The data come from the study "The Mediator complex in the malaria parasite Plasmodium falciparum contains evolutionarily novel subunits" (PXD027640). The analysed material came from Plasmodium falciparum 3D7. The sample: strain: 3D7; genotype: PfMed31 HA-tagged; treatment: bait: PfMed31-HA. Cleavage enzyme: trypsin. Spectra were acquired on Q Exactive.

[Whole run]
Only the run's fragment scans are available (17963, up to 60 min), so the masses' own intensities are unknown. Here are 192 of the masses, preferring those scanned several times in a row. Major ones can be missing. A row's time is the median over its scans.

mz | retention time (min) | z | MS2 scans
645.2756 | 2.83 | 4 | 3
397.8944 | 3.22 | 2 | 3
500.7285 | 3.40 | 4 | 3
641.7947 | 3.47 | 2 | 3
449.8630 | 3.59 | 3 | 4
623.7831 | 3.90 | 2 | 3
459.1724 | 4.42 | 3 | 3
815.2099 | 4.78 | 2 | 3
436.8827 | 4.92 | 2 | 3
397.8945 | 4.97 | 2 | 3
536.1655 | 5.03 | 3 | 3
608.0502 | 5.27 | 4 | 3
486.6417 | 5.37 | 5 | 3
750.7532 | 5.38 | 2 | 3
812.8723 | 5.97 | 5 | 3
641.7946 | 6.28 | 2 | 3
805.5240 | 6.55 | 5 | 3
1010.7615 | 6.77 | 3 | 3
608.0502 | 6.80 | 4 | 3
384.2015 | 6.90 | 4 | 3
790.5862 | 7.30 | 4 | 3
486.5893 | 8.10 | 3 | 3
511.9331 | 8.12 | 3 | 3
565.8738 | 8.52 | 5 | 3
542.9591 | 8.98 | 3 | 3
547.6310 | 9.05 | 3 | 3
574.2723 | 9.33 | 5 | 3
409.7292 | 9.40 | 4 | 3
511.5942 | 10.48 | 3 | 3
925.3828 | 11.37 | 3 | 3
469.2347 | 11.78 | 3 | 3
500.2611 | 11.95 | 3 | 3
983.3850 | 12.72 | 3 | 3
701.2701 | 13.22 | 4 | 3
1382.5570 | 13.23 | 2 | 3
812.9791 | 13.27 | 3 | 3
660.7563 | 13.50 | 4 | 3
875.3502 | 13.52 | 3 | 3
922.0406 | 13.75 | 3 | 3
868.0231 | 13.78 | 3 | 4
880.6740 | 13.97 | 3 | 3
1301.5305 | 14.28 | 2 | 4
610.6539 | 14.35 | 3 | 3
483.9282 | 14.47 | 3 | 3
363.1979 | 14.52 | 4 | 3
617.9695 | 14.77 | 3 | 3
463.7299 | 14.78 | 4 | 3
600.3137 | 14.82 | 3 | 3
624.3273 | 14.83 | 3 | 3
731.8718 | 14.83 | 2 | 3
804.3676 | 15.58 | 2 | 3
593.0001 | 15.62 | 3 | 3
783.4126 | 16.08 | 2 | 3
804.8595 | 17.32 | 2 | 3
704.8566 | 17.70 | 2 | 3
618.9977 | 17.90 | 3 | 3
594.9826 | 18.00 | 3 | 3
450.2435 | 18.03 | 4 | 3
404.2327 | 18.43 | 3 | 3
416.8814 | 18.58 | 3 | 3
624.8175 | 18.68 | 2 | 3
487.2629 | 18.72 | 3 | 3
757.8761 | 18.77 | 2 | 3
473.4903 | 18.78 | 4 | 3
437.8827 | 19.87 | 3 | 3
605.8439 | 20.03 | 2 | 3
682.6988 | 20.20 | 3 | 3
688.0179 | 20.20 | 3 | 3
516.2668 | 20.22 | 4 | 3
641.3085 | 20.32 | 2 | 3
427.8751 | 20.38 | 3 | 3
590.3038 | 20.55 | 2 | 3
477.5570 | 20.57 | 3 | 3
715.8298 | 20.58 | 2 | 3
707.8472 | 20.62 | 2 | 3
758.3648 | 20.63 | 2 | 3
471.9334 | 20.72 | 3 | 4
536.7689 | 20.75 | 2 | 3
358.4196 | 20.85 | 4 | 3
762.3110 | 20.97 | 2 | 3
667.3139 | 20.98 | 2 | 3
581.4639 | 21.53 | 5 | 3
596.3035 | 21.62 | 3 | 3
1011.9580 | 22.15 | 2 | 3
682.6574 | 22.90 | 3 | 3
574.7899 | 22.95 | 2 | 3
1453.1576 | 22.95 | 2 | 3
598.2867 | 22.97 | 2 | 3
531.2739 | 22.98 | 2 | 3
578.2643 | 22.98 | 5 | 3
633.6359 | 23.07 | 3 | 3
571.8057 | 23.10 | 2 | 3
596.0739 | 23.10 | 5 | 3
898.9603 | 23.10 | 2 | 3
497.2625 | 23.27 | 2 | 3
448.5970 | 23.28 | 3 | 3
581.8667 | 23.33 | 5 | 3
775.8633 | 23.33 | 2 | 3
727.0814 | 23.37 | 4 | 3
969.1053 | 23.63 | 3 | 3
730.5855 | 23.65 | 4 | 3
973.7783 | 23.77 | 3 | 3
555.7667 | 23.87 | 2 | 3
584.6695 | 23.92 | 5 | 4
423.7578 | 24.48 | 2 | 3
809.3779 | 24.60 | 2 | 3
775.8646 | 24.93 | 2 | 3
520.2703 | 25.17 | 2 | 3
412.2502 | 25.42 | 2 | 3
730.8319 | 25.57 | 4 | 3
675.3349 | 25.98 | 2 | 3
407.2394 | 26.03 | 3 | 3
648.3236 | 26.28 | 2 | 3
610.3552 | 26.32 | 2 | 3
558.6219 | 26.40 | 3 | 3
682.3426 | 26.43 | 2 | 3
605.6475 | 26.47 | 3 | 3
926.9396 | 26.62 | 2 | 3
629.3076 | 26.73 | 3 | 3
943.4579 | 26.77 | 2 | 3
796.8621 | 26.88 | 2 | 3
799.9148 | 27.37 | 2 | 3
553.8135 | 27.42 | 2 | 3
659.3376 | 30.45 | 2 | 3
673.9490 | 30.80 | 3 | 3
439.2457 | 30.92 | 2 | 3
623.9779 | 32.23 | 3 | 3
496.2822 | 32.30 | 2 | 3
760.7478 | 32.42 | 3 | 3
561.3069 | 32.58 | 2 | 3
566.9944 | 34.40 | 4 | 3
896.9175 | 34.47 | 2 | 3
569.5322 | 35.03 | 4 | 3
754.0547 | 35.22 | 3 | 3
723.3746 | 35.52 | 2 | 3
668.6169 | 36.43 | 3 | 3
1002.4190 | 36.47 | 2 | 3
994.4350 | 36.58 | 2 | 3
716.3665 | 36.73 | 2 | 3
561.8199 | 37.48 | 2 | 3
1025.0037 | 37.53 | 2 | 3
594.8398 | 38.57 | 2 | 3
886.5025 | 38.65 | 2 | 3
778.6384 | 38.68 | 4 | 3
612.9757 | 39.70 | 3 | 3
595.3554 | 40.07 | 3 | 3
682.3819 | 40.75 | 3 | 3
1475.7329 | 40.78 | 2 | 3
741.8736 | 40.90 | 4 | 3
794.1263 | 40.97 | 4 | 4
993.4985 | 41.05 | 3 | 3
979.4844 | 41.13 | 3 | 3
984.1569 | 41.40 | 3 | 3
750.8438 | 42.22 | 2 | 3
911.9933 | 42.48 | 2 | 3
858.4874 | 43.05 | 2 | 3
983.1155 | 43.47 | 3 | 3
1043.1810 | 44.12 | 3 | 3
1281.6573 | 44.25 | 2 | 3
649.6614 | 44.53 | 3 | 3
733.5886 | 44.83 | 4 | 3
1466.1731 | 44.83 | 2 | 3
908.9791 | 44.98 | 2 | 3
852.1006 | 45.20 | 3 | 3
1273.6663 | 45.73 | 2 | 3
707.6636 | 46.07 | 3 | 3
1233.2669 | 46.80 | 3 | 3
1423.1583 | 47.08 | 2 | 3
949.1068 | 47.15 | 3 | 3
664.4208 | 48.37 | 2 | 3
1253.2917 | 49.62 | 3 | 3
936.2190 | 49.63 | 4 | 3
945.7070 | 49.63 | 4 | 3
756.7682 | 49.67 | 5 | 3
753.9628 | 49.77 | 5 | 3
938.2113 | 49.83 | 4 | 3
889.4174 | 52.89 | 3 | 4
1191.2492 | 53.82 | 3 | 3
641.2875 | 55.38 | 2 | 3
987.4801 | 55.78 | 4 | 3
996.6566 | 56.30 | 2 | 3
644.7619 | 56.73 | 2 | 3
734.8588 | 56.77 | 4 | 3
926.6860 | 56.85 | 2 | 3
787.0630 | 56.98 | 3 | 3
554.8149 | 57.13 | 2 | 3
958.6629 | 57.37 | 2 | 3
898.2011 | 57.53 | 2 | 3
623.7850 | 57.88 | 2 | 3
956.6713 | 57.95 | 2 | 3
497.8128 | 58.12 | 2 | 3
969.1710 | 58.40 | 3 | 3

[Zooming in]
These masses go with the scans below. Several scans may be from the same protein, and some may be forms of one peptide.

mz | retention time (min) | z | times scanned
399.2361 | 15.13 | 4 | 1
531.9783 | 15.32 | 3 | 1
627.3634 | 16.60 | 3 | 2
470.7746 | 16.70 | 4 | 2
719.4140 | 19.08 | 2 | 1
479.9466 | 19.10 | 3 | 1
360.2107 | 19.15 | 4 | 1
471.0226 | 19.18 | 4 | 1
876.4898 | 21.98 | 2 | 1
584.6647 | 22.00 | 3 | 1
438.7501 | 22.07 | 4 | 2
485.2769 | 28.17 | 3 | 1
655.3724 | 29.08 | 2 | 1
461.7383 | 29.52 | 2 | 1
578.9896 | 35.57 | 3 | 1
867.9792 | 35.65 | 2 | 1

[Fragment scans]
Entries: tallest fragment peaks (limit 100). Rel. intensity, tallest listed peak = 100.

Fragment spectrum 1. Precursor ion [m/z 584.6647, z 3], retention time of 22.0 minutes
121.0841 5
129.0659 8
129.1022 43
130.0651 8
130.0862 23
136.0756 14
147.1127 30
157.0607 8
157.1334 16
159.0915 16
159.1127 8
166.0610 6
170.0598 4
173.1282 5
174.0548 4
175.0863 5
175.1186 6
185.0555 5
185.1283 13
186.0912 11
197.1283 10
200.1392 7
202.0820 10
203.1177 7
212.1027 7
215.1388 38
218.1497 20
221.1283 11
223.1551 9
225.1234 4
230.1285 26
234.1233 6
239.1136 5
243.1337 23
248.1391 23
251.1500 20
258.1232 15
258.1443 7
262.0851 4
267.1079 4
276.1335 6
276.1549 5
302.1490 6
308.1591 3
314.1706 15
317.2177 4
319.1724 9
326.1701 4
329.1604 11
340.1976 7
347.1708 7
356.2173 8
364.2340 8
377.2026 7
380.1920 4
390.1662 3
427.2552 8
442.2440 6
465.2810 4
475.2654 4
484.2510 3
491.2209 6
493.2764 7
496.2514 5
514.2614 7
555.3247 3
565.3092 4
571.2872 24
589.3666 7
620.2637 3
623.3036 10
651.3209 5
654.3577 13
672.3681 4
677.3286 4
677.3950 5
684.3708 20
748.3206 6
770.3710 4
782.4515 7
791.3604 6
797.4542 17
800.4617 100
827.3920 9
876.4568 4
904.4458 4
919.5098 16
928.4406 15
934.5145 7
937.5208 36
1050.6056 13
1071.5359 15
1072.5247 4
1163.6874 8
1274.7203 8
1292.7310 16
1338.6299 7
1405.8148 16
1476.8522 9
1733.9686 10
ID: QFALEILHPNKGSVAK
Confidence: 99%
Source protein: 40S ribosomal protein S24 (PF3D7_0519400, Q8I3R6)
Marked peaks: y1-H2O at 129.1022 | y1-NH3 at 130.0862 | y1 at 147.1127 | AL-CO internal at 157.1334 | y3 2+ at 159.1127 | AL internal at 185.1283 | y2-H2O at 200.1392 | PN internal at 212.1027 | LE-CO internal at 215.1388 | y2 at 218.1497 | LH-CO internal at 223.1551 | LE-H2O internal at 225.1234 | LE internal at 243.1337 | a2 at 248.1391 | LH internal at 251.1500 | b2-H2O at 258.1232 | SVA internal at 258.1443 | b2 at 276.1335 | ALE internal at 314.1706 | y3 at 317.2177 | a3 at 319.1724 | b3-H2O at 329.1604 | PNK internal at 340.1976 | b3 at 347.1708 | LEI internal at 356.2173 | ILH internal at 364.2340 | ALEI internal at 427.2552 | b4-H2O at 442.2440 | PNKGS internal at 484.2510 | EILH internal at 493.2764 | b5-H2O at 571.2872 | y6 at 589.3666 | b6-H2O at 684.3708 | y8-H2O at 782.4515 | b7-H2O at 797.4542 | y8 at 800.4617 | y9-H2O at 919.5098 | b8-H2O at 934.5145 | y9 at 937.5208 | y10 at 1050.6056 | y11 at 1163.6874 | y12-H2O at 1274.7203 | y12 at 1292.7310 | y13 at 1405.8148 | y14 at 1476.8522

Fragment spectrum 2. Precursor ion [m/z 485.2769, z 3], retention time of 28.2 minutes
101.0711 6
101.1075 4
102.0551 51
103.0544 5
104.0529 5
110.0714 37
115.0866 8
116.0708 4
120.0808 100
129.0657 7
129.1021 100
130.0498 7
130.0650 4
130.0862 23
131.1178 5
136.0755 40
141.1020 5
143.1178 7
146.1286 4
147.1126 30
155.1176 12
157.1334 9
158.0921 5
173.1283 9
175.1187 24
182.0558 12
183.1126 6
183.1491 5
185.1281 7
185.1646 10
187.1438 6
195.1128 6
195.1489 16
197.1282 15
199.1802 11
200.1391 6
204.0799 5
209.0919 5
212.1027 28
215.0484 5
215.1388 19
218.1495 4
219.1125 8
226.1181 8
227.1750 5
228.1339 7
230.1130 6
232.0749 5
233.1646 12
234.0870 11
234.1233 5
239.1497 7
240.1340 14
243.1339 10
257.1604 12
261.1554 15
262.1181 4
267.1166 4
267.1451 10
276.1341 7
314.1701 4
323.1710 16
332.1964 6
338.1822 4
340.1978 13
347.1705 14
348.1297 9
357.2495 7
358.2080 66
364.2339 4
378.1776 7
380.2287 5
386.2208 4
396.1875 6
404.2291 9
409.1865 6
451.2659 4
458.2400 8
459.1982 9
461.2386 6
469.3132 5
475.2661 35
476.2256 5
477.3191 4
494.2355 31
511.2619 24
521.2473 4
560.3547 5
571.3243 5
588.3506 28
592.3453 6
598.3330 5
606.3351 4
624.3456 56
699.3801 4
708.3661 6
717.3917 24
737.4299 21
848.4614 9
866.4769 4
ID: KQFALEILH[Oxidation]PNK
Confidence: 75%
Other possibilities: anything else (confidence 25%)
Source protein: 40S ribosomal protein S24 (PF3D7_0519400, Q8I3R6), if the peptide is right
Marked peaks: imm Q at 101.0711 | a1 at 101.1075 | imm E at 102.0551 | imm H at 110.0714 | b2-H2O 2+ at 120.0808 | y1-H2O at 129.1021 | y1-NH3 at 130.0862 | y1 at 147.1126 | AL-CO internal at 157.1334 | AL internal at 185.1281 | IL-CO internal at 199.1802 | PN internal at 212.1027 | LE-CO internal at 215.1388 | FA internal at 219.1125 | IL internal at 227.1750 | b2-H2O at 239.1497 | b2-NH3 at 240.1340 | LE internal at 243.1339 | b2 at 257.1604 | y2 at 261.1554 | LH[Oxidation] internal at 267.1451 | QF internal at 276.1341 | ALE internal at 314.1701 | FAL internal at 332.1964 | y3-H2O at 340.1978 | QFA internal at 347.1705 | y3 at 358.2080 | ILH[Oxidation] internal at 380.2287 | b3-H2O at 386.2208 | b3 at 404.2291 | b4-NH3 at 458.2400 | FALE internal at 461.2386 | b4 at 475.2661 | y4-NH3 at 494.2355 | y4 at 511.2619 | a5 at 560.3547 | b5-NH3 at 571.3243 | b5 at 588.3506 | y5 at 624.3456 | b6-H2O at 699.3801 | b6 at 717.3917 | y6 at 737.4299 | y7-H2O at 848.4614 | y7 at 866.4769

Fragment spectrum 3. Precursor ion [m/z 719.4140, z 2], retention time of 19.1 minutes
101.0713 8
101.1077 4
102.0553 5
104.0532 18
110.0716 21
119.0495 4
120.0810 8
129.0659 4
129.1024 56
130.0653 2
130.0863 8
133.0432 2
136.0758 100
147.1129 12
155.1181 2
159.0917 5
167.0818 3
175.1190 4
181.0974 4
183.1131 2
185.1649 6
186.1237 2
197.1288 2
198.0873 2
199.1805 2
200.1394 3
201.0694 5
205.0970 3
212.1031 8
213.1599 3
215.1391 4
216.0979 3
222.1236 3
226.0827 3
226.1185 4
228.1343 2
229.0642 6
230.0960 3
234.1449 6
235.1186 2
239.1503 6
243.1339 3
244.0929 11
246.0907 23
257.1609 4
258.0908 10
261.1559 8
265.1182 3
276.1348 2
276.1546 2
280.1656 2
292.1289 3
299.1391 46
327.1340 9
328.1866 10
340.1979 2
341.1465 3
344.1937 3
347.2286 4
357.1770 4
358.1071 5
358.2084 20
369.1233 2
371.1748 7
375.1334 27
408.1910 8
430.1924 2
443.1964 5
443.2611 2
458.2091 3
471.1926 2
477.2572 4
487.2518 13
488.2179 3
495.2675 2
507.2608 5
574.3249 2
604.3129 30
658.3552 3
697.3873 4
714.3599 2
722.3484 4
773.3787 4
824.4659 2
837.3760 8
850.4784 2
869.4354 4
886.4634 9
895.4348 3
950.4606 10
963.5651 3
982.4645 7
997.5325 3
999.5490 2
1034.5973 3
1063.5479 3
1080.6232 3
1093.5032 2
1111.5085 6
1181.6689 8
ID: KQFALEILHPNK
Confidence: 99%
Source protein: 40S ribosomal protein S24 (PF3D7_0519400, Q8I3R6)
Marked peaks: imm Q at 101.0713 | a1 at 101.1077 | imm E at 102.0553 | imm H at 110.0716 | imm F at 120.0810 | y1-H2O at 129.1024 | y1-NH3 at 130.0863 | y1 at 147.1129 | b2-H2O at 239.1503 | b2 at 257.1609 | y2 at 261.1559 | y3-H2O at 340.1979 | y3 at 358.2084 | y4-H2O at 477.2572 | y4 at 495.2675 | y7 at 850.4784 | y8 at 963.5651 | y9 at 1034.5973 | b9 at 1080.6232 | y10 at 1181.6689

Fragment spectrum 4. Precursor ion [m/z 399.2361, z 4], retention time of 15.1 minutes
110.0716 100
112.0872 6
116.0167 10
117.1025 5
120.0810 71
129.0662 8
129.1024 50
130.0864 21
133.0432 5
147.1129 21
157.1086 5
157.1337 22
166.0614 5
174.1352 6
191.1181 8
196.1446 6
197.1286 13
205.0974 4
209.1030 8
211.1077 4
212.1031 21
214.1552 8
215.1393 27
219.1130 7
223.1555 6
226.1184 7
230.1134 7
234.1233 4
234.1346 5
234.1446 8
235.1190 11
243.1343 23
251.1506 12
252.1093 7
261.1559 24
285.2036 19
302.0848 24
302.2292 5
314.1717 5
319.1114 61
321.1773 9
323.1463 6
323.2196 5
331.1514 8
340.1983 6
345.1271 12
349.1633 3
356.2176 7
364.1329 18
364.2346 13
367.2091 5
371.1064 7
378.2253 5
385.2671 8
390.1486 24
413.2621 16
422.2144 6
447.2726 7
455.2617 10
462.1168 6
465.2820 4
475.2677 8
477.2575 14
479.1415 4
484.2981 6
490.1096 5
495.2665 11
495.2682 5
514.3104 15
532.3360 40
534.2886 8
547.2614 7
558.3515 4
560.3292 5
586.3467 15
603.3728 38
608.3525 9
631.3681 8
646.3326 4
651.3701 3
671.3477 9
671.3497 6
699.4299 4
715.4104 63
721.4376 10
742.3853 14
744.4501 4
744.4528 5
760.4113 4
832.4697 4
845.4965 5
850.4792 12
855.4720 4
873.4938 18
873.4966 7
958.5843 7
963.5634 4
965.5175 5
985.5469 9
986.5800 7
Against scan 3, this peptide measures about 156.10 Da heavier. Recurring here: scan 3's y1, y2, y4, y7 and y8. Moved by the same mass: scan 3's b2 to 413.2621 (b3 here).
ID: RKQFALEILHPNK
Confidence: 99%
Source protein: 40S ribosomal protein S24 (PF3D7_0519400, Q8I3R6)
Marked peaks: imm H at 110.0716 | imm R-NH3 at 112.0872 | imm F at 120.0810 | y1-H2O at 129.1024 | y1-NH3 at 130.0864 | y1 at 147.1129 | y2 at 261.1559 | b2 at 285.2036 | ALE internal at 314.1717 | y3-H2O at 340.1983 | HPN internal at 349.1633 | LEI internal at 356.2176 | ILH internal at 364.2346 | a3 at 385.2671 | b3 at 413.2621 | KQFA internal at 475.2677 | y4-H2O at 477.2575 | y4 at 495.2682 | a4 at 532.3360 | b4 at 560.3292 | a5 at 603.3728 | y5 at 608.3525 | b5 at 631.3681 | b12-H2O 2+ at 715.4104 | y6 at 721.4376 | b6 at 744.4528 | y7-H2O at 832.4697 | a7 at 845.4965 | y7 at 850.4792 | b7 at 873.4938 | a8 at 958.5843 | y8 at 963.5634 | b8 at 986.5800

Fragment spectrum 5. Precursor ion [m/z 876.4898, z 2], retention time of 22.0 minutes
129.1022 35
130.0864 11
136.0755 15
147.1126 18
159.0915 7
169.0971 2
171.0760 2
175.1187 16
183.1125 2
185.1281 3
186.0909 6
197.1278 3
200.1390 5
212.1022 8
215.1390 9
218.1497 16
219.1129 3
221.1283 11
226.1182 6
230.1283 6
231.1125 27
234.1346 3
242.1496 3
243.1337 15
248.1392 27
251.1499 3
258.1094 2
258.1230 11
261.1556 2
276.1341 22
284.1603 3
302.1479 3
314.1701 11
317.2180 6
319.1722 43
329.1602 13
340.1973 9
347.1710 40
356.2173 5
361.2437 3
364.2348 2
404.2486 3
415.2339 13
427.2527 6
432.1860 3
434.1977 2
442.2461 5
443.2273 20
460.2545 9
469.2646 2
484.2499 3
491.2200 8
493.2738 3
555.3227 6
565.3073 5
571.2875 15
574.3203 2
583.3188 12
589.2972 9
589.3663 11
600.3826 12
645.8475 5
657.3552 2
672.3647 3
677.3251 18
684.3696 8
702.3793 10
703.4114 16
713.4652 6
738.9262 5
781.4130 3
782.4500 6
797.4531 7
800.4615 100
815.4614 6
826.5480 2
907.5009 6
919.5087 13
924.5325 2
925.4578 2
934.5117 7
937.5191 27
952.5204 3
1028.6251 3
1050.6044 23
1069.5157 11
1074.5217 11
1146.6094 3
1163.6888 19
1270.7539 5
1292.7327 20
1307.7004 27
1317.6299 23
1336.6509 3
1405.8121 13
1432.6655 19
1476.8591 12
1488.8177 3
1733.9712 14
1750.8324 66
The same neutral mass as scan 1, at another charge and at about the same time. Recurring here: that scan's y6, y8, y9, y10, y11, y12, y13 and y14.
ID: QFALEILHPNKGSVAK
Confidence: 99%
Source protein: 40S ribosomal protein S24 (PF3D7_0519400, Q8I3R6)
Marked peaks: y1-H2O at 129.1022 | y1-NH3 at 130.0864 | y1 at 147.1126 | AL internal at 185.1281 | y2-H2O at 200.1390 | PN internal at 212.1022 | LE-CO internal at 215.1390 | y2 at 218.1497 | FA internal at 219.1129 | LE internal at 243.1337 | a2 at 248.1392 | LH internal at 251.1499 | b2-H2O at 258.1230 | b2 at 276.1341 | ALE internal at 314.1701 | y3 at 317.2180 | a3 at 319.1722 | b3-H2O at 329.1602 | PNK internal at 340.1973 | b3 at 347.1710 | LEI internal at 356.2173 | ILH internal at 364.2348 | y4 at 404.2486 | ALEI internal at 427.2527 | b4-H2O at 442.2461 | b4-NH3 at 443.2273 | b4 at 460.2545 | y9 2+ at 469.2646 | PNKGS internal at 484.2499 | EILH internal at 493.2738 | b5-H2O at 571.2875 | PNKGSV internal at 583.3188 | b5 at 589.2972 | y6 at 589.3663 | b6-H2O at 684.3696 | b6 at 702.3793 | y7 at 703.4114 | y14 2+ at 738.9262 | y8-H2O at 782.4500 | b7-H2O at 797.4531 | y8 at 800.4615 | b7 at 815.4614 | y9-H2O at 919.5087 | a8 at 924.5325 | b8-H2O at 934.5117 | y9 at 937.5191 | b8 at 952.5204 | y10 at 1050.6044 | y11 at 1163.6888 | y12 at 1292.7327 | y13 at 1405.8121 | y14 at 1476.8591

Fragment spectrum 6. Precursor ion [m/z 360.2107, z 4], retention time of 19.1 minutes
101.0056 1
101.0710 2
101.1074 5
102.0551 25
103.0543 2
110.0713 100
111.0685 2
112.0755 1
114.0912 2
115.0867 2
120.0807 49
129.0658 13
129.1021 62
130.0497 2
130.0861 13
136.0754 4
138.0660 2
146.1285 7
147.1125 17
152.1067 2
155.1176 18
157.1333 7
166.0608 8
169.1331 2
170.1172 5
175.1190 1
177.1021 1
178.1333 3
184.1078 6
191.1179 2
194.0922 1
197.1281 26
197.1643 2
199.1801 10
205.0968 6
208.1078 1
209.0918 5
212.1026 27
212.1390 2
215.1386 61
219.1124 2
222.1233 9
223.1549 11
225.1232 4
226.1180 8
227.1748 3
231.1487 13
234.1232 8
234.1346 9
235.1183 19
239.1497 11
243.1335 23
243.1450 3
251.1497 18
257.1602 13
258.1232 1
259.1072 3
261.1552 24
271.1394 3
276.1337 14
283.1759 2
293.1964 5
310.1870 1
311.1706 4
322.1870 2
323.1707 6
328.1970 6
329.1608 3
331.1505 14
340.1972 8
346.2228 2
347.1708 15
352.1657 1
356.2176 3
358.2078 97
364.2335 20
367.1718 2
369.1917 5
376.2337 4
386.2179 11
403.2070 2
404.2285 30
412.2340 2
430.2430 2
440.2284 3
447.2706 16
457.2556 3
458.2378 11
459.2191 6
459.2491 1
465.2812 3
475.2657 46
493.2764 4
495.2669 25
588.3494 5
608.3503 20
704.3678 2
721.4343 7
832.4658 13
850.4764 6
Same neutral mass as scan 3, at another charge and at about the same time. The peaks in common include that scan's b2, y1, y2, y3, y4 and y7.
ID: KQFALEILHPNK
Confidence: 99%
Source protein: 40S ribosomal protein S24 (PF3D7_0519400, Q8I3R6)
Marked peaks: imm Q at 101.0710 | a1 at 101.1074 | imm E at 102.0551 | imm H at 110.0713 | b2-H2O 2+ at 120.0807 | y1-H2O at 129.1021 | y1-NH3 at 130.0861 | y1 at 147.1125 | PN-CO internal at 184.1078 | FA-CO internal at 191.1179 | IL-CO internal at 199.1801 | PN internal at 212.1026 | LE-CO internal at 215.1386 | FA internal at 219.1124 | LH-CO internal at 223.1549 | LE-H2O internal at 225.1232 | IL internal at 227.1748 | HP internal at 235.1183 | b2-H2O at 239.1497 | LE internal at 243.1335 | y2-H2O at 243.1450 | LH internal at 251.1497 | b2 at 257.1602 | y2 at 261.1552 | QF internal at 276.1337 | y3-H2O at 340.1972 | QFA internal at 347.1708 | LEI internal at 356.2176 | y3 at 358.2078 | ILH internal at 364.2335 | a3 at 376.2337 | b3-H2O at 386.2179 | b3 at 404.2285 | a4 at 447.2706 | b4-H2O at 457.2556 | b4-NH3 at 458.2378 | b4 at 475.2657 | EILH internal at 493.2764 | y4 at 495.2669 | b5 at 588.3494 | y5 at 608.3503 | y6 at 721.4343 | y7-H2O at 832.4658 | y7 at 850.4764

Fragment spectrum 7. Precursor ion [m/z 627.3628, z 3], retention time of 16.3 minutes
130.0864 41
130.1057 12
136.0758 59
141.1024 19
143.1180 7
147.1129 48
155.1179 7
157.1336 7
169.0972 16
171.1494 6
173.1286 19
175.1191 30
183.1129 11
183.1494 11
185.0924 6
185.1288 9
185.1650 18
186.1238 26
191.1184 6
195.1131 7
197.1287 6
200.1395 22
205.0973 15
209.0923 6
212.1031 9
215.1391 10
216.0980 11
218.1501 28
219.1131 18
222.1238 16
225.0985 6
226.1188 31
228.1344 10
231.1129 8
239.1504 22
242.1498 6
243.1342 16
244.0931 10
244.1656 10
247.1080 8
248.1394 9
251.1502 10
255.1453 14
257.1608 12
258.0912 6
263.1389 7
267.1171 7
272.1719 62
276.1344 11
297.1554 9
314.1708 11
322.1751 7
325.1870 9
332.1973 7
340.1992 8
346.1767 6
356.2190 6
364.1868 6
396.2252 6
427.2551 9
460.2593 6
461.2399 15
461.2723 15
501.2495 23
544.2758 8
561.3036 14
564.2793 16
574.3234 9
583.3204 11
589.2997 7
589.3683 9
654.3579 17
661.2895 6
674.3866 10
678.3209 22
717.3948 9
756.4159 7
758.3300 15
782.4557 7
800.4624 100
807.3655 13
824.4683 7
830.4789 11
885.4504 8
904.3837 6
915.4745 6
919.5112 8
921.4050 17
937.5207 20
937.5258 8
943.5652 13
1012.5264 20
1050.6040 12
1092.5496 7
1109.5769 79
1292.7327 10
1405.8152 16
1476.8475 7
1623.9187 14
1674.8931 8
Against scan 1, the neutral mass is about 128.09 Da heavier. Shared peaks include scan 1's y1, y2, y6, y8, y9, y10, y12 and y13.
ID: KQFALEILHPNKGSVAK
Confidence: 99%
Source protein: 40S ribosomal protein S24 (PF3D7_0519400, Q8I3R6)
Marked peaks: y1-NH3 at 130.0864 | y1 at 147.1129 | y2-H2O at 200.1395 | y2 at 218.1501 | b2-H2O at 239.1504 | b2 at 257.1608 | ALE internal at 314.1708 | FAL internal at 332.1973 | PNK internal at 340.1992 | LEI internal at 356.2190 | ALEI internal at 427.2551 | y9-H2O 2+ at 460.2593 | FALE internal at 461.2399 | y5 at 461.2723 | PNKGSV internal at 583.3204 | y6 at 589.3683 | b6 at 717.3948 | y8-H2O at 782.4557 | y8 at 800.4624 | b7 at 830.4789 | y9-H2O at 919.5112 | y9 at 937.5207 | b8 at 943.5652 | y10 at 1050.6040 | y12 at 1292.7327 | y13 at 1405.8152 | b13 at 1476.8475 | y15 at 1623.9187

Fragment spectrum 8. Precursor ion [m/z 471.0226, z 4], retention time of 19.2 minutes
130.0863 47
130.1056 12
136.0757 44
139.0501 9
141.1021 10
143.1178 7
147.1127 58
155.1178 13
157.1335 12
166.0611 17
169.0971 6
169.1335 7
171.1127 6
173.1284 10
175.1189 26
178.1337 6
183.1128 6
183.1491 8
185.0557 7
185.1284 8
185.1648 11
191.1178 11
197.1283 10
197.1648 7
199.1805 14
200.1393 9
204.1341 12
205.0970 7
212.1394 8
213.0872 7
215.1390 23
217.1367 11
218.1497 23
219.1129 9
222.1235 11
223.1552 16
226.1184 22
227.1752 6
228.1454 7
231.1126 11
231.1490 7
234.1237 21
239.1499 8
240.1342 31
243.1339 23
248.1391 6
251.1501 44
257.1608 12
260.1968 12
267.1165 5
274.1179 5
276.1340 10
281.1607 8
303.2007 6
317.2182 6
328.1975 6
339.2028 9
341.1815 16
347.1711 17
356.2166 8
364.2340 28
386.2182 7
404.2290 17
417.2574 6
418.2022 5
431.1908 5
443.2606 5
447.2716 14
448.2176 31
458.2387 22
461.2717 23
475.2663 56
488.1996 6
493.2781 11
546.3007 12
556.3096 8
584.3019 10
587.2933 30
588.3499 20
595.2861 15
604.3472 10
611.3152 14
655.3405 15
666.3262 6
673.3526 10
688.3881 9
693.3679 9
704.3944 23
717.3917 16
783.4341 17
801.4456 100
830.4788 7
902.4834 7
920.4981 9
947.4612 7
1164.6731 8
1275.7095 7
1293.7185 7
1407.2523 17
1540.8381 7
Against scan 7, this peptide measures about 0.99 Da heavier. Shared peaks include that scan's b2, b6, b7, y1, y2 and y5. Shifted by that mass: scan 7's y8 to 801.4456, y12 to 1293.7185.
ID: KQFALEILHPN[Deamidated]KGSVAK
Confidence: 95%
Source protein: 40S ribosomal protein S24 (PF3D7_0519400, Q8I3R6)
Marked peaks: y1-NH3 at 130.0863 | y1 at 147.1127 | y6 3+ at 197.1283 | y2-H2O at 200.1393 | y2 at 218.1497 | b2-H2O at 239.1499 | b2-NH3 at 240.1342 | b2 at 257.1608 | y3 at 317.2182 | PN[Deamidated]K internal at 341.1815 | QFA internal at 347.1711 | LEI internal at 356.2166 | ILH internal at 364.2340 | b3-H2O at 386.2182 | b3 at 404.2290 | y5-H2O at 443.2606 | a4 at 447.2716 | b4-NH3 at 458.2387 | y5 at 461.2717 | b4 at 475.2663 | b13 3+ at 493.2781 | PN[Deamidated]KGSV internal at 584.3019 | b5 at 588.3499 | y7 at 704.3944 | b6 at 717.3917 | y8-H2O at 783.4341 | y8 at 801.4456 | b7 at 830.4788 | y9-H2O at 920.4981 | y11 at 1164.6731 | y12-H2O at 1275.7095 | y12 at 1293.7185

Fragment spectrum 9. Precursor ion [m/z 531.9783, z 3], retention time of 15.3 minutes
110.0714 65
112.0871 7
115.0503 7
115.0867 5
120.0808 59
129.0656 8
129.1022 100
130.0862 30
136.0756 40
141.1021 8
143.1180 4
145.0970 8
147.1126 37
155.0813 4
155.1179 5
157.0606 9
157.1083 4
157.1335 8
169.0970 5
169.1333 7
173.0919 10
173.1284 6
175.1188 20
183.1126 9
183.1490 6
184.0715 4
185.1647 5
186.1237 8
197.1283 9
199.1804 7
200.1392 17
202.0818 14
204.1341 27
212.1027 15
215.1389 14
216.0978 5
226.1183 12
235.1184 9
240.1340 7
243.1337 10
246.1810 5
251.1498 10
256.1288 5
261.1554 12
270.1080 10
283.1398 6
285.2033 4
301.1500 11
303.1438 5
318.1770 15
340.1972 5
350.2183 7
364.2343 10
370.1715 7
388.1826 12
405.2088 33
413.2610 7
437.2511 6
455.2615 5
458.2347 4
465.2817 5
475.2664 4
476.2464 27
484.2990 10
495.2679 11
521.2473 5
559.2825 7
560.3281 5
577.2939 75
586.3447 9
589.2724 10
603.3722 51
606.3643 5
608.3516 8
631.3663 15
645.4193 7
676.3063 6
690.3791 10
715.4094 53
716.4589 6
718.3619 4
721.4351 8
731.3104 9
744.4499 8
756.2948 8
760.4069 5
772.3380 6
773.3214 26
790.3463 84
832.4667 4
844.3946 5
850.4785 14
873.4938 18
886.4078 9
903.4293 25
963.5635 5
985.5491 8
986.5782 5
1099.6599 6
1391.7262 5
Same neutral mass as scan 4, in a different charge state and at about the same time. Shared peaks include scan 4's b8, y1, y2, y4, y5, y6, y7 and y8.
ID: RKQFALEILHPNK
Confidence: 99%
Source protein: 40S ribosomal protein S24 (PF3D7_0519400, Q8I3R6)
Marked peaks: imm H at 110.0714 | imm R-NH3 at 112.0871 | imm F at 120.0808 | y1-H2O at 129.1022 | y1-NH3 at 130.0862 | y1 at 147.1126 | y2 at 261.1554 | b2 at 285.2033 | y3-H2O at 340.1972 | ILH internal at 364.2343 | b3 at 413.2610 | b7 2+ at 437.2511 | KQFA internal at 475.2664 | y4 at 495.2679 | b4 at 560.3281 | a5 at 603.3722 | y5 at 608.3516 | b5 at 631.3663 | b12-H2O 2+ at 715.4094 | a6 at 716.4589 | y6 at 721.4351 | b6 at 744.4499 | y7-H2O at 832.4667 | y7 at 850.4785 | b7 at 873.4938 | y8 at 963.5635 | b8 at 986.5782 | b9 at 1099.6599
Probably mixed in: NSYRPGDIITASNGK/3 at m/z 531.61, with b2 at 202.0818 | y2 at 204.1341 | y3 at 318.1770 | y4 at 405.2088 | y5 at 476.2464 | b4 at 521.2473 | y6 at 577.2939 | y7 at 690.3791 | b7 at 790.3463 | b8 at 903.4293 | y13 at 1391.7262

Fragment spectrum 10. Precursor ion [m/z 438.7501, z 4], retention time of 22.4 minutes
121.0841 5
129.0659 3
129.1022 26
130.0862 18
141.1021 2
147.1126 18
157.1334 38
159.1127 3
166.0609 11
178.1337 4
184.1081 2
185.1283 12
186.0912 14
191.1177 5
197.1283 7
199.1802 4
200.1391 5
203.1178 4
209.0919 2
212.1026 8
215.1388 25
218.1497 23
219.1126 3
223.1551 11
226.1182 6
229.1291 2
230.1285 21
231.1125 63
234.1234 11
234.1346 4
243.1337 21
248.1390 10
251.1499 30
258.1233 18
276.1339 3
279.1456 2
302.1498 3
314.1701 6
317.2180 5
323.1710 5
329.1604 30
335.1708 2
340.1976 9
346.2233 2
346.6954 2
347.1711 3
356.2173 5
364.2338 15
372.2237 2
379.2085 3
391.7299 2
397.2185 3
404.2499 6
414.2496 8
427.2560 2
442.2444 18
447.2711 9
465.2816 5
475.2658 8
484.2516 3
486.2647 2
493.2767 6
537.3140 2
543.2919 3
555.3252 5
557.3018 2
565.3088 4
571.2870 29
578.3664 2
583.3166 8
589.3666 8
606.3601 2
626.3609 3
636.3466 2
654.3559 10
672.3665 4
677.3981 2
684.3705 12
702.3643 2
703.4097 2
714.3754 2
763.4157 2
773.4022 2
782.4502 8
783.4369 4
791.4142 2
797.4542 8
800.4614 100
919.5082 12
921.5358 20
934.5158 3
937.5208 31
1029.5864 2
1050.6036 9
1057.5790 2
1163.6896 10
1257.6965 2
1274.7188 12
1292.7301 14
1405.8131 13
The same neutral mass as scan 1, at another charge and at about the same time. Recurring here: that scan's y3 2+, y6, y8, y9, y10, y11, y12 and y13.
ID: QFALEILHPNKGSVAK
Confidence: 99%
Source protein: 40S ribosomal protein S24 (PF3D7_0519400, Q8I3R6)
Marked peaks: y1-H2O at 129.1022 | y1-NH3 at 130.0862 | y1 at 147.1126 | AL-CO internal at 157.1334 | y3 2+ at 159.1127 | PN-CO internal at 184.1081 | AL internal at 185.1283 | FA-CO internal at 191.1177 | y6 3+ at 197.1283 | y2-H2O at 200.1391 | PN internal at 212.1026 | LE-CO internal at 215.1388 | y2 at 218.1497 | FA internal at 219.1126 | LH-CO internal at 223.1551 | LE internal at 243.1337 | a2 at 248.1390 | LH internal at 251.1499 | b2-H2O at 258.1233 | b2 at 276.1339 | ALE internal at 314.1701 | y3 at 317.2180 | b3-H2O at 329.1604 | PNK internal at 340.1976 | b3 at 347.1711 | LEI internal at 356.2173 | ILH internal at 364.2338 | KGSV internal at 372.2237 | y8-H2O 2+ at 391.7299 | PNKG internal at 397.2185 | y4 at 404.2499 | ALEI internal at 427.2560 | b4-H2O at 442.2444 | PNKGS internal at 484.2516 | EILH internal at 493.2767 | b5-H2O at 571.2870 | PNKGSV internal at 583.3166 | y6 at 589.3666 | b6-H2O at 684.3705 | y7 at 703.4097 | y8-H2O at 782.4502 | y8-NH3 at 783.4369 | b7-H2O at 797.4542 | y8 at 800.4614 | y9-H2O at 919.5082 | b8-H2O at 934.5158 | y9 at 937.5208 | y10 at 1050.6036 | y11 at 1163.6896 | y12-H2O at 1274.7188 | y12 at 1292.7301 | y13 at 1405.8131

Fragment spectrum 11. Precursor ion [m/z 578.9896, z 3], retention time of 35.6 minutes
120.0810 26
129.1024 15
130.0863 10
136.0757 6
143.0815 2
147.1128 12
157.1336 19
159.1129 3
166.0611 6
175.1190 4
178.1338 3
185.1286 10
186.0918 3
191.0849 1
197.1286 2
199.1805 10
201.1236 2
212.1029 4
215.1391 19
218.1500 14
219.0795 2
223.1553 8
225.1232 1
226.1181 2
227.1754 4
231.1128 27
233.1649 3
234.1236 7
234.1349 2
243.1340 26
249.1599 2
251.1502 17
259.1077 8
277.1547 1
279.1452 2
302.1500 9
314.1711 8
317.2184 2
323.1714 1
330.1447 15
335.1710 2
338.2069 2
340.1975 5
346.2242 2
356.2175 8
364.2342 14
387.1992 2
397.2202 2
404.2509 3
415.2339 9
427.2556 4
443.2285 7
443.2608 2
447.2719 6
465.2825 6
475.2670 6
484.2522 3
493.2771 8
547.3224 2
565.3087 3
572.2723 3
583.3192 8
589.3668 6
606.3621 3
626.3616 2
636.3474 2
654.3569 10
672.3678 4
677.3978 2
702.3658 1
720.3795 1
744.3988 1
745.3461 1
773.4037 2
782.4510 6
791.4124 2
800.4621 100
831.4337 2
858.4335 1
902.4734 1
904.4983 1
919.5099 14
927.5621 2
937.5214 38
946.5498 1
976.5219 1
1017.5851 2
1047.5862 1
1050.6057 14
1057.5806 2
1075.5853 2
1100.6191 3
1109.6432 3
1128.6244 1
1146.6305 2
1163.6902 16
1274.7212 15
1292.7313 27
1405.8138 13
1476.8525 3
Against scan 5, this peptide measures about 17.02 Da lighter. Recurring here: scan 5's y6, y8, y9, y10, y11, y12, y13 and y14. Moved by the same mass: that scan's b3 to 330.1447, b4 to 443.2285, b5 to 572.2723.
ID: [Gln->pyro-Glu]-QFALEILHPNKGSVAK
Confidence: 99%
Source protein: 40S ribosomal protein S24 (PF3D7_0519400, Q8I3R6)
Marked peaks: imm F at 120.0810 | y1-H2O at 129.1024 | y1-NH3 at 130.0863 | y1 at 147.1128 | AL-CO internal at 157.1336 | y3 2+ at 159.1129 | AL internal at 185.1286 | IL-CO internal at 199.1805 | y2-NH3 at 201.1236 | PN internal at 212.1029 | LE-CO internal at 215.1391 | y2 at 218.1500 | LH-CO internal at 223.1553 | LE-H2O internal at 225.1232 | IL internal at 227.1754 | a2 at 231.1128 | LE internal at 243.1340 | LH internal at 251.1502 | b2 at 259.1077 | a3 at 302.1500 | ALE internal at 314.1711 | y3 at 317.2184 | b3 at 330.1447 | LEI-H2O internal at 338.2069 | PNK internal at 340.1975 | LEI internal at 356.2175 | ILH internal at 364.2342 | NKGS internal at 387.1992 | PNKG internal at 397.2202 | y4 at 404.2509 | a4 at 415.2339 | ALEI internal at 427.2556 | b4 at 443.2285 | y5-H2O at 443.2608 | PNKGS internal at 484.2522 | EILH internal at 493.2771 | b5 at 572.2723 | PNKGSV internal at 583.3192 | y6 at 589.3668 | y8-H2O at 782.4510 | y8 at 800.4621 | y9-H2O at 919.5099 | y9 at 937.5214 | y10 at 1050.6057 | y11 at 1163.6902 | y12-H2O at 1274.7212 | y12 at 1292.7313 | y13 at 1405.8138 | y14 at 1476.8525

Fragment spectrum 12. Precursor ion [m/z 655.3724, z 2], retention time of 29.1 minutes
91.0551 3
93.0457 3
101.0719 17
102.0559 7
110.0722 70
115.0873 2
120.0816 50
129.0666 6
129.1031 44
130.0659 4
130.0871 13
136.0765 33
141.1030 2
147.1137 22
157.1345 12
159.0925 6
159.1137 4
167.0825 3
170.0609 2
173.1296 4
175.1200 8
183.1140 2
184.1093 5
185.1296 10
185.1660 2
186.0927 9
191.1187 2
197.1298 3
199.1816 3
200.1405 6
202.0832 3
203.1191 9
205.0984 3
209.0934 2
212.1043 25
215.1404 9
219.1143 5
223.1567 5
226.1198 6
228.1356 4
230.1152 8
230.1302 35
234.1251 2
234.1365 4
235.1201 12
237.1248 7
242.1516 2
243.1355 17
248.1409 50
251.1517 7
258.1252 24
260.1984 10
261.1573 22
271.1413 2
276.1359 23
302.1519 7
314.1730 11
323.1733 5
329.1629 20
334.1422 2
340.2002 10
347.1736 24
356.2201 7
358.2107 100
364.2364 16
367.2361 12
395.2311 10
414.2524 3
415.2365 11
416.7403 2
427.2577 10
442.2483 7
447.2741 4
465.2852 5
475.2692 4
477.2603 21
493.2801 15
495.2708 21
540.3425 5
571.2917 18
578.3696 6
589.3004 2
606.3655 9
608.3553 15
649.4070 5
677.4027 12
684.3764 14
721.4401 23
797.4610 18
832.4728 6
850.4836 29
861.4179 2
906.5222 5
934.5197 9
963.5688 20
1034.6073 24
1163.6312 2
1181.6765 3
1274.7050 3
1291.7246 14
Against scan 3, the neutral mass is about 128.08 Da lighter. The peaks in common include that scan's y1, y2, y3, y4, y7, y8, y9 and y10.
ID: QFALEILHPNK
Confidence: 90%
Source protein: 40S ribosomal protein S24 (PF3D7_0519400, Q8I3R6)
Marked peaks: a1 at 101.0719 | imm E at 102.0559 | imm H at 110.0722 | imm F at 120.0816 | y1-H2O at 129.1031 | y1-NH3 at 130.0871 | y1 at 147.1137 | AL-CO internal at 157.1345 | PN-CO internal at 184.1093 | AL internal at 185.1296 | FA-CO internal at 191.1187 | PN internal at 212.1043 | LE-CO internal at 215.1404 | FA internal at 219.1143 | LH-CO internal at 223.1567 | HP internal at 235.1201 | LE internal at 243.1355 | a2 at 248.1409 | LH internal at 251.1517 | b2-H2O at 258.1252 | y2 at 261.1573 | b2 at 276.1359 | ALE internal at 314.1730 | b3-H2O at 329.1629 | y3-H2O at 340.2002 | b3 at 347.1736 | LEI internal at 356.2201 | y3 at 358.2107 | ILH internal at 364.2364 | y7-H2O 2+ at 416.7403 | ALEI internal at 427.2577 | b4-H2O at 442.2483 | y4-H2O at 477.2603 | EILH internal at 493.2801 | y4 at 495.2708 | b5-H2O at 571.2917 | b5 at 589.3004 | y5 at 608.3553 | b6-H2O at 684.3764 | y6 at 721.4401 | b7-H2O at 797.4610 | y7-H2O at 832.4728 | y7 at 850.4836 | b8-H2O at 934.5197 | y8 at 963.5688 | y9 at 1034.6073 | b10 at 1163.6312 | y10 at 1181.6765

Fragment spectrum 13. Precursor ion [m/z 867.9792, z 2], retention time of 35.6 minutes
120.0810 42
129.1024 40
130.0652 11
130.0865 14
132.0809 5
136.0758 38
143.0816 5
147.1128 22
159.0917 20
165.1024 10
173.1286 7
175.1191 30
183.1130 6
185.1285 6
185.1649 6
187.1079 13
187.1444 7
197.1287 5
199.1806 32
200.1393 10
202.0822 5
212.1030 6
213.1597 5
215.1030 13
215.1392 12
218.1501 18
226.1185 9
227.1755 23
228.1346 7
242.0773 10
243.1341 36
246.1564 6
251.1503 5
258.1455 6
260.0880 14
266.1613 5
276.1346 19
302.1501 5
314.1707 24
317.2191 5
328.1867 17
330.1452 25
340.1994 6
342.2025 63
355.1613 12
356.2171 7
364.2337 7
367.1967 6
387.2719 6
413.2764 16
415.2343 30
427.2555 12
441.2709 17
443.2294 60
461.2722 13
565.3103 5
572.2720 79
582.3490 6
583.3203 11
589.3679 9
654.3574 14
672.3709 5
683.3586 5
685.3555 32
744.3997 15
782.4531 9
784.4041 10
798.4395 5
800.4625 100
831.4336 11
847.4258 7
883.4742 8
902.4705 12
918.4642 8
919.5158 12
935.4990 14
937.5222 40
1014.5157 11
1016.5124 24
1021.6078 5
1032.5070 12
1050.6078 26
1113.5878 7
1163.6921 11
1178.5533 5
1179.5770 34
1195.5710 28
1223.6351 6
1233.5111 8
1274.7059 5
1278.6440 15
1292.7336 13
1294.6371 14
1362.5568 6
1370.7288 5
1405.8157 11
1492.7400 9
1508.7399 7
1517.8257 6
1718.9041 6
Same neutral mass as scan 11, at another charge and at about the same time. Shared peaks include scan 11's y3, y6, y8, y9, y10, y11, y12 and y13.
ID: [Gln->pyro-Glu]-QFALEILHPNKGSVAK
Confidence: 99%
Source protein: 40S ribosomal protein S24 (PF3D7_0519400, Q8I3R6)
Marked peaks: imm F at 120.0810 | y1-H2O at 129.1024 | y1-NH3 at 130.0865 | y1 at 147.1128 | y2-H2O at 200.1393 | y2 at 218.1501 | SVA internal at 258.1455 | a3 at 302.1501 | ALE internal at 314.1707 | y3 at 317.2191 | b3 at 330.1452 | PNK internal at 340.1994 | LEI internal at 356.2171 | ILH internal at 364.2337 | a4 at 415.2343 | ALEI internal at 427.2555 | b4 at 443.2294 | y5 at 461.2722 | b5 at 572.2720 | y11 2+ at 582.3490 | PNKGSV internal at 583.3203 | y6 at 589.3679 | b6 at 685.3555 | y8-H2O at 782.4531 | b7 at 798.4395 | y8 at 800.4625 | b8-NH3 at 918.4642 | y9-H2O at 919.5158 | b8 at 935.4990 | y9 at 937.5222 | y10 at 1050.6078 | y11 at 1163.6921 | y12 at 1292.7336 | y13 at 1405.8157 | b14 at 1517.8257

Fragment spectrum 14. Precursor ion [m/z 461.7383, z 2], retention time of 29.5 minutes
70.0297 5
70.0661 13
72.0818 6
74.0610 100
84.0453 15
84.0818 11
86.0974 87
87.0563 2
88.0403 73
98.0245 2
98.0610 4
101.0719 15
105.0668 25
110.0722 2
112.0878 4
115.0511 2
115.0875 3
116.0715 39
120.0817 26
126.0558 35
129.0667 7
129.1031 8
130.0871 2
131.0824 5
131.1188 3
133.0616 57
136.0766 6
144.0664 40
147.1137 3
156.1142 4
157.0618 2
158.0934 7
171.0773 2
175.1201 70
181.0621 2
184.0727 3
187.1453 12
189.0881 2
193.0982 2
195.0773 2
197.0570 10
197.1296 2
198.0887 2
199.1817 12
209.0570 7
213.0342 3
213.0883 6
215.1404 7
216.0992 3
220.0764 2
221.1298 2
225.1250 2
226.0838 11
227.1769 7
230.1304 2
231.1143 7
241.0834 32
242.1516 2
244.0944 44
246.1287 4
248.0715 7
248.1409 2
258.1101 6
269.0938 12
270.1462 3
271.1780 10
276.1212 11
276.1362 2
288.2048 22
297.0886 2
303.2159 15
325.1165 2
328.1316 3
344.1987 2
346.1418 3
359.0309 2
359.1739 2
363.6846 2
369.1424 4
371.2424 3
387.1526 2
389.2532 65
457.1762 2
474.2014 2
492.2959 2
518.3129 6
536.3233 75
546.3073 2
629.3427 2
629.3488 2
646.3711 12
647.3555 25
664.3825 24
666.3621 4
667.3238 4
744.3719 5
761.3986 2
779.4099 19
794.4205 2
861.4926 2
ID: [Acetyl]-TDQFTIR
Confidence: 90%
Source protein: 40S ribosomal protein S24 (PF3D7_0519400, Q8I3R6)
Marked peaks: imm T at 74.0610 | imm Q-NH3 at 84.0453 | imm L/I at 86.0974 | imm D at 88.0403 | imm Q at 101.0719 | imm R-NH3 at 112.0878 | a1 at 116.0715 | imm F at 120.0817 | b1 at 144.0664 | y1-NH3 at 158.0934 | y1 at 175.1201 | TI-CO internal at 187.1453 | TI-H2O internal at 197.1296 | TI internal at 215.1404 | DQ-CO internal at 216.0992 | b2-H2O at 241.0834 | DQ internal at 244.0944 | QF-CO internal at 248.1409 | y2-NH3 at 271.1780 | QF internal at 276.1362 | y2 at 288.2048 | b3-H2O at 369.1424 | y3-H2O at 371.2424 | b3 at 387.1526 | y3 at 389.2532 | y4-H2O at 518.3129 | y4 at 536.3233 | y5-H2O at 646.3711 | y5-NH3 at 647.3555 | y5 at 664.3825 | y6-H2O at 761.3986 | y6 at 779.4099

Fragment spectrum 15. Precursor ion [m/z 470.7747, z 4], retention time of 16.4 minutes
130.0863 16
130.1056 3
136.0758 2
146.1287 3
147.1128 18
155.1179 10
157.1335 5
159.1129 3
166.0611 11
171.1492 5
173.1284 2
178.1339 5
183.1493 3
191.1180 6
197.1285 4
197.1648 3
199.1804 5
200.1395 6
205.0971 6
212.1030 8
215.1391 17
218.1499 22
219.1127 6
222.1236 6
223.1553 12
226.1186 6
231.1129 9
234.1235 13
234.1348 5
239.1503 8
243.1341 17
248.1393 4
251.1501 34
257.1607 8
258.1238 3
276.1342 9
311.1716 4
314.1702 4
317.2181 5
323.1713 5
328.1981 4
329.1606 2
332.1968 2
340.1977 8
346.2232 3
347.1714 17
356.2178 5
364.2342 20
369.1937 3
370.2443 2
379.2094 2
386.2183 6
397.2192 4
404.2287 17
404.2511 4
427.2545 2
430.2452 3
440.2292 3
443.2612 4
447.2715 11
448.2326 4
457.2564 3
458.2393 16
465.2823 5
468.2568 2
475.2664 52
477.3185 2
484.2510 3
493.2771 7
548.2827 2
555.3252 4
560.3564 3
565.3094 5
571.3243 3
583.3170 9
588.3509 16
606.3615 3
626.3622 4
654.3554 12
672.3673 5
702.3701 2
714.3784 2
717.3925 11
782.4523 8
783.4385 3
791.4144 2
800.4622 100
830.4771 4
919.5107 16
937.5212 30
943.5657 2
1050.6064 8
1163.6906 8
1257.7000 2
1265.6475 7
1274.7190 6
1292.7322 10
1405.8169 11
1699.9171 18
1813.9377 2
Same neutral mass as scan 7, in a different charge state and at about the same time. Shared peaks include that scan's b8, y1, y2, y8, y9, y10, y12 and y13.
ID: KQFALEILHPNKGSVAK
Confidence: 99%
Source protein: 40S ribosomal protein S24 (PF3D7_0519400, Q8I3R6)
Marked peaks: y1-NH3 at 130.0863 | y1 at 147.1128 | y3 2+ at 159.1129 | FA-CO internal at 191.1180 | y6 3+ at 197.1285 | y2-H2O at 200.1395 | PN internal at 212.1030 | LE-CO internal at 215.1391 | y2 at 218.1499 | FA internal at 219.1127 | LH-CO internal at 223.1553 | b2-H2O at 239.1503 | LE internal at 243.1341 | QF-CO internal at 248.1393 | LH internal at 251.1501 | b2 at 257.1607 | QF internal at 276.1342 | ALE internal at 314.1702 | y3 at 317.2181 | FAL internal at 332.1968 | PNK internal at 340.1977 | QFA internal at 347.1714 | LEI internal at 356.2178 | ILH internal at 364.2342 | b3-H2O at 386.2183 | PNKG internal at 397.2192 | b3 at 404.2287 | y4 at 404.2511 | ALEI internal at 427.2545 | y5-H2O at 443.2612 | a4 at 447.2715 | b4-H2O at 457.2564 | b4-NH3 at 458.2393 | b4 at 475.2664 | PNKGS internal at 484.2510 | EILH internal at 493.2771 | a5 at 560.3564 | b5-NH3 at 571.3243 | PNKGSV internal at 583.3170 | b5 at 588.3509 | b6 at 717.3925 | y8-H2O at 782.4523 | y8-NH3 at 783.4385 | y8 at 800.4622 | b7 at 830.4771 | y9-H2O at 919.5107 | y9 at 937.5212 | b8 at 943.5657 | y10 at 1050.6064 | y11 at 1163.6906 | y12-H2O at 1274.7190 | y12 at 1292.7322 | y13 at 1405.8169

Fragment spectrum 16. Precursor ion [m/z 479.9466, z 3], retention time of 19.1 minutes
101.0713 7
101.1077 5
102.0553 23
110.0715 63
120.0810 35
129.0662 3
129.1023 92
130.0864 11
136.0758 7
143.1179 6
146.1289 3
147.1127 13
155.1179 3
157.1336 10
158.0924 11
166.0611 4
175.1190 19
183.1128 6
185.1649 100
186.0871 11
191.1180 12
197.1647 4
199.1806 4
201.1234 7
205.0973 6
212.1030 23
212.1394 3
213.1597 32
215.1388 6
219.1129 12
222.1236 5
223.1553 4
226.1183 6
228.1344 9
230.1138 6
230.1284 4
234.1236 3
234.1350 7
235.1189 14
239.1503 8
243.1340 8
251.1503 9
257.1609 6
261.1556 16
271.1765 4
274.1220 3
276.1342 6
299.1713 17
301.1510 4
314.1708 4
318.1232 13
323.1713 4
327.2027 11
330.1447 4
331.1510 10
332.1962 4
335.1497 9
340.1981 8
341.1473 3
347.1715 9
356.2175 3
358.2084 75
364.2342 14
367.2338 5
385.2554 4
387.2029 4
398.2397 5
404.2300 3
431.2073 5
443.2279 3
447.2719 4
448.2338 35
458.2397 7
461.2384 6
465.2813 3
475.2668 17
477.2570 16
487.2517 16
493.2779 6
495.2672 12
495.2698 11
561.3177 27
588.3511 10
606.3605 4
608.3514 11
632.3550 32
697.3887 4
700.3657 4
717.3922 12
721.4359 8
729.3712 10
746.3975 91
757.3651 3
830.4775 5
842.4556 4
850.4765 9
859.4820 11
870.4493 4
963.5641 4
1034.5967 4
The same neutral mass as scan 6, at another charge and at about the same time. The peaks in common include scan 6's b5, y1, y2, y3, y4, y5, y6 and y7.
ID: KQFALEILHPNK
Confidence: 99%
Source protein: 40S ribosomal protein S24 (PF3D7_0519400, Q8I3R6)
Marked peaks: imm Q at 101.0713 | a1 at 101.1077 | imm E at 102.0553 | imm H at 110.0715 | b2-H2O 2+ at 120.0810 | y1-H2O at 129.1023 | y1-NH3 at 130.0864 | y1 at 147.1127 | b2-H2O at 239.1503 | b2 at 257.1609 | y2 at 261.1556 | ALE internal at 314.1708 | FAL internal at 332.1962 | y3-H2O at 340.1981 | QFA internal at 347.1715 | LEI internal at 356.2175 | y3 at 358.2084 | ILH internal at 364.2342 | b3-NH3 at 387.2029 | b3 at 404.2300 | a4 at 447.2719 | b4-NH3 at 458.2397 | FALE internal at 461.2384 | b4 at 475.2668 | y4-H2O at 477.2570 | EILH internal at 493.2779 | y4 at 495.2672 | b5 at 588.3511 | y5 at 608.3514 | b6-NH3 at 700.3657 | b6 at 717.3922 | y6 at 721.4359 | b7 at 830.4775 | y7 at 850.4765 | y8 at 963.5641 | y9 at 1034.5967

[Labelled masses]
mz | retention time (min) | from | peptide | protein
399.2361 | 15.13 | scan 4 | RKQFALEILHPNK | 40S ribosomal protein S24 (Q8I3R6)
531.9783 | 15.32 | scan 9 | RKQFALEILHPNK | 40S ribosomal protein S24 (Q8I3R6)
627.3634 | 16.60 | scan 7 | KQFALEILHPNKGSVAK | 40S ribosomal protein S24 (Q8I3R6)
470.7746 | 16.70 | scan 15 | KQFALEILHPNKGSVAK | 40S ribosomal protein S24 (Q8I3R6)
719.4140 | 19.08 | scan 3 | KQFALEILHPNK | 40S ribosomal protein S24 (Q8I3R6)
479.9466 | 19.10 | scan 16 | KQFALEILHPNK | 40S ribosomal protein S24 (Q8I3R6)
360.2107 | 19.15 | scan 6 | KQFALEILHPNK | 40S ribosomal protein S24 (Q8I3R6)
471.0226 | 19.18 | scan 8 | KQFALEILHPN[Deamidated]KGSVAK | 40S ribosomal protein S24 (Q8I3R6)
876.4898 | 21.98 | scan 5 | QFALEILHPNKGSVAK | 40S ribosomal protein S24 (Q8I3R6)
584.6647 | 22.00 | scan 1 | QFALEILHPNKGSVAK | 40S ribosomal protein S24 (Q8I3R6)
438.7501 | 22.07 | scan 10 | QFALEILHPNKGSVAK | 40S ribosomal protein S24 (Q8I3R6)
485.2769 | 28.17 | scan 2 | KQFALEILH[Oxidation]PNK (uncertain) | 40S ribosomal protein S24 (Q8I3R6), if the peptide is right
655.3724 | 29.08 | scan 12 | QFALEILHPNK | 40S ribosomal protein S24 (Q8I3R6)
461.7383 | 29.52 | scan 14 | [Acetyl]-TDQFTIR | 40S ribosomal protein S24 (Q8I3R6)
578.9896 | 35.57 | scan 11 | [Gln->pyro-Glu]-QFALEILHPNKGSVAK | 40S ribosomal protein S24 (Q8I3R6)
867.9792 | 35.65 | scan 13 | [Gln->pyro-Glu]-QFALEILHPNKGSVAK | 40S ribosomal protein S24 (Q8I3R6)

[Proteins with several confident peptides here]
- Scans 1, 3, 4, 5, 6, 7, 8, 9, 10, 11, 12, 13, 14, 15 and 16: 6 peptides of 40S ribosomal protein S24 (PF3D7_0519400, Q8I3R6). These scans cover residues 2-8 and 20-37 of its 133 residues. Scan 2 may belong here too.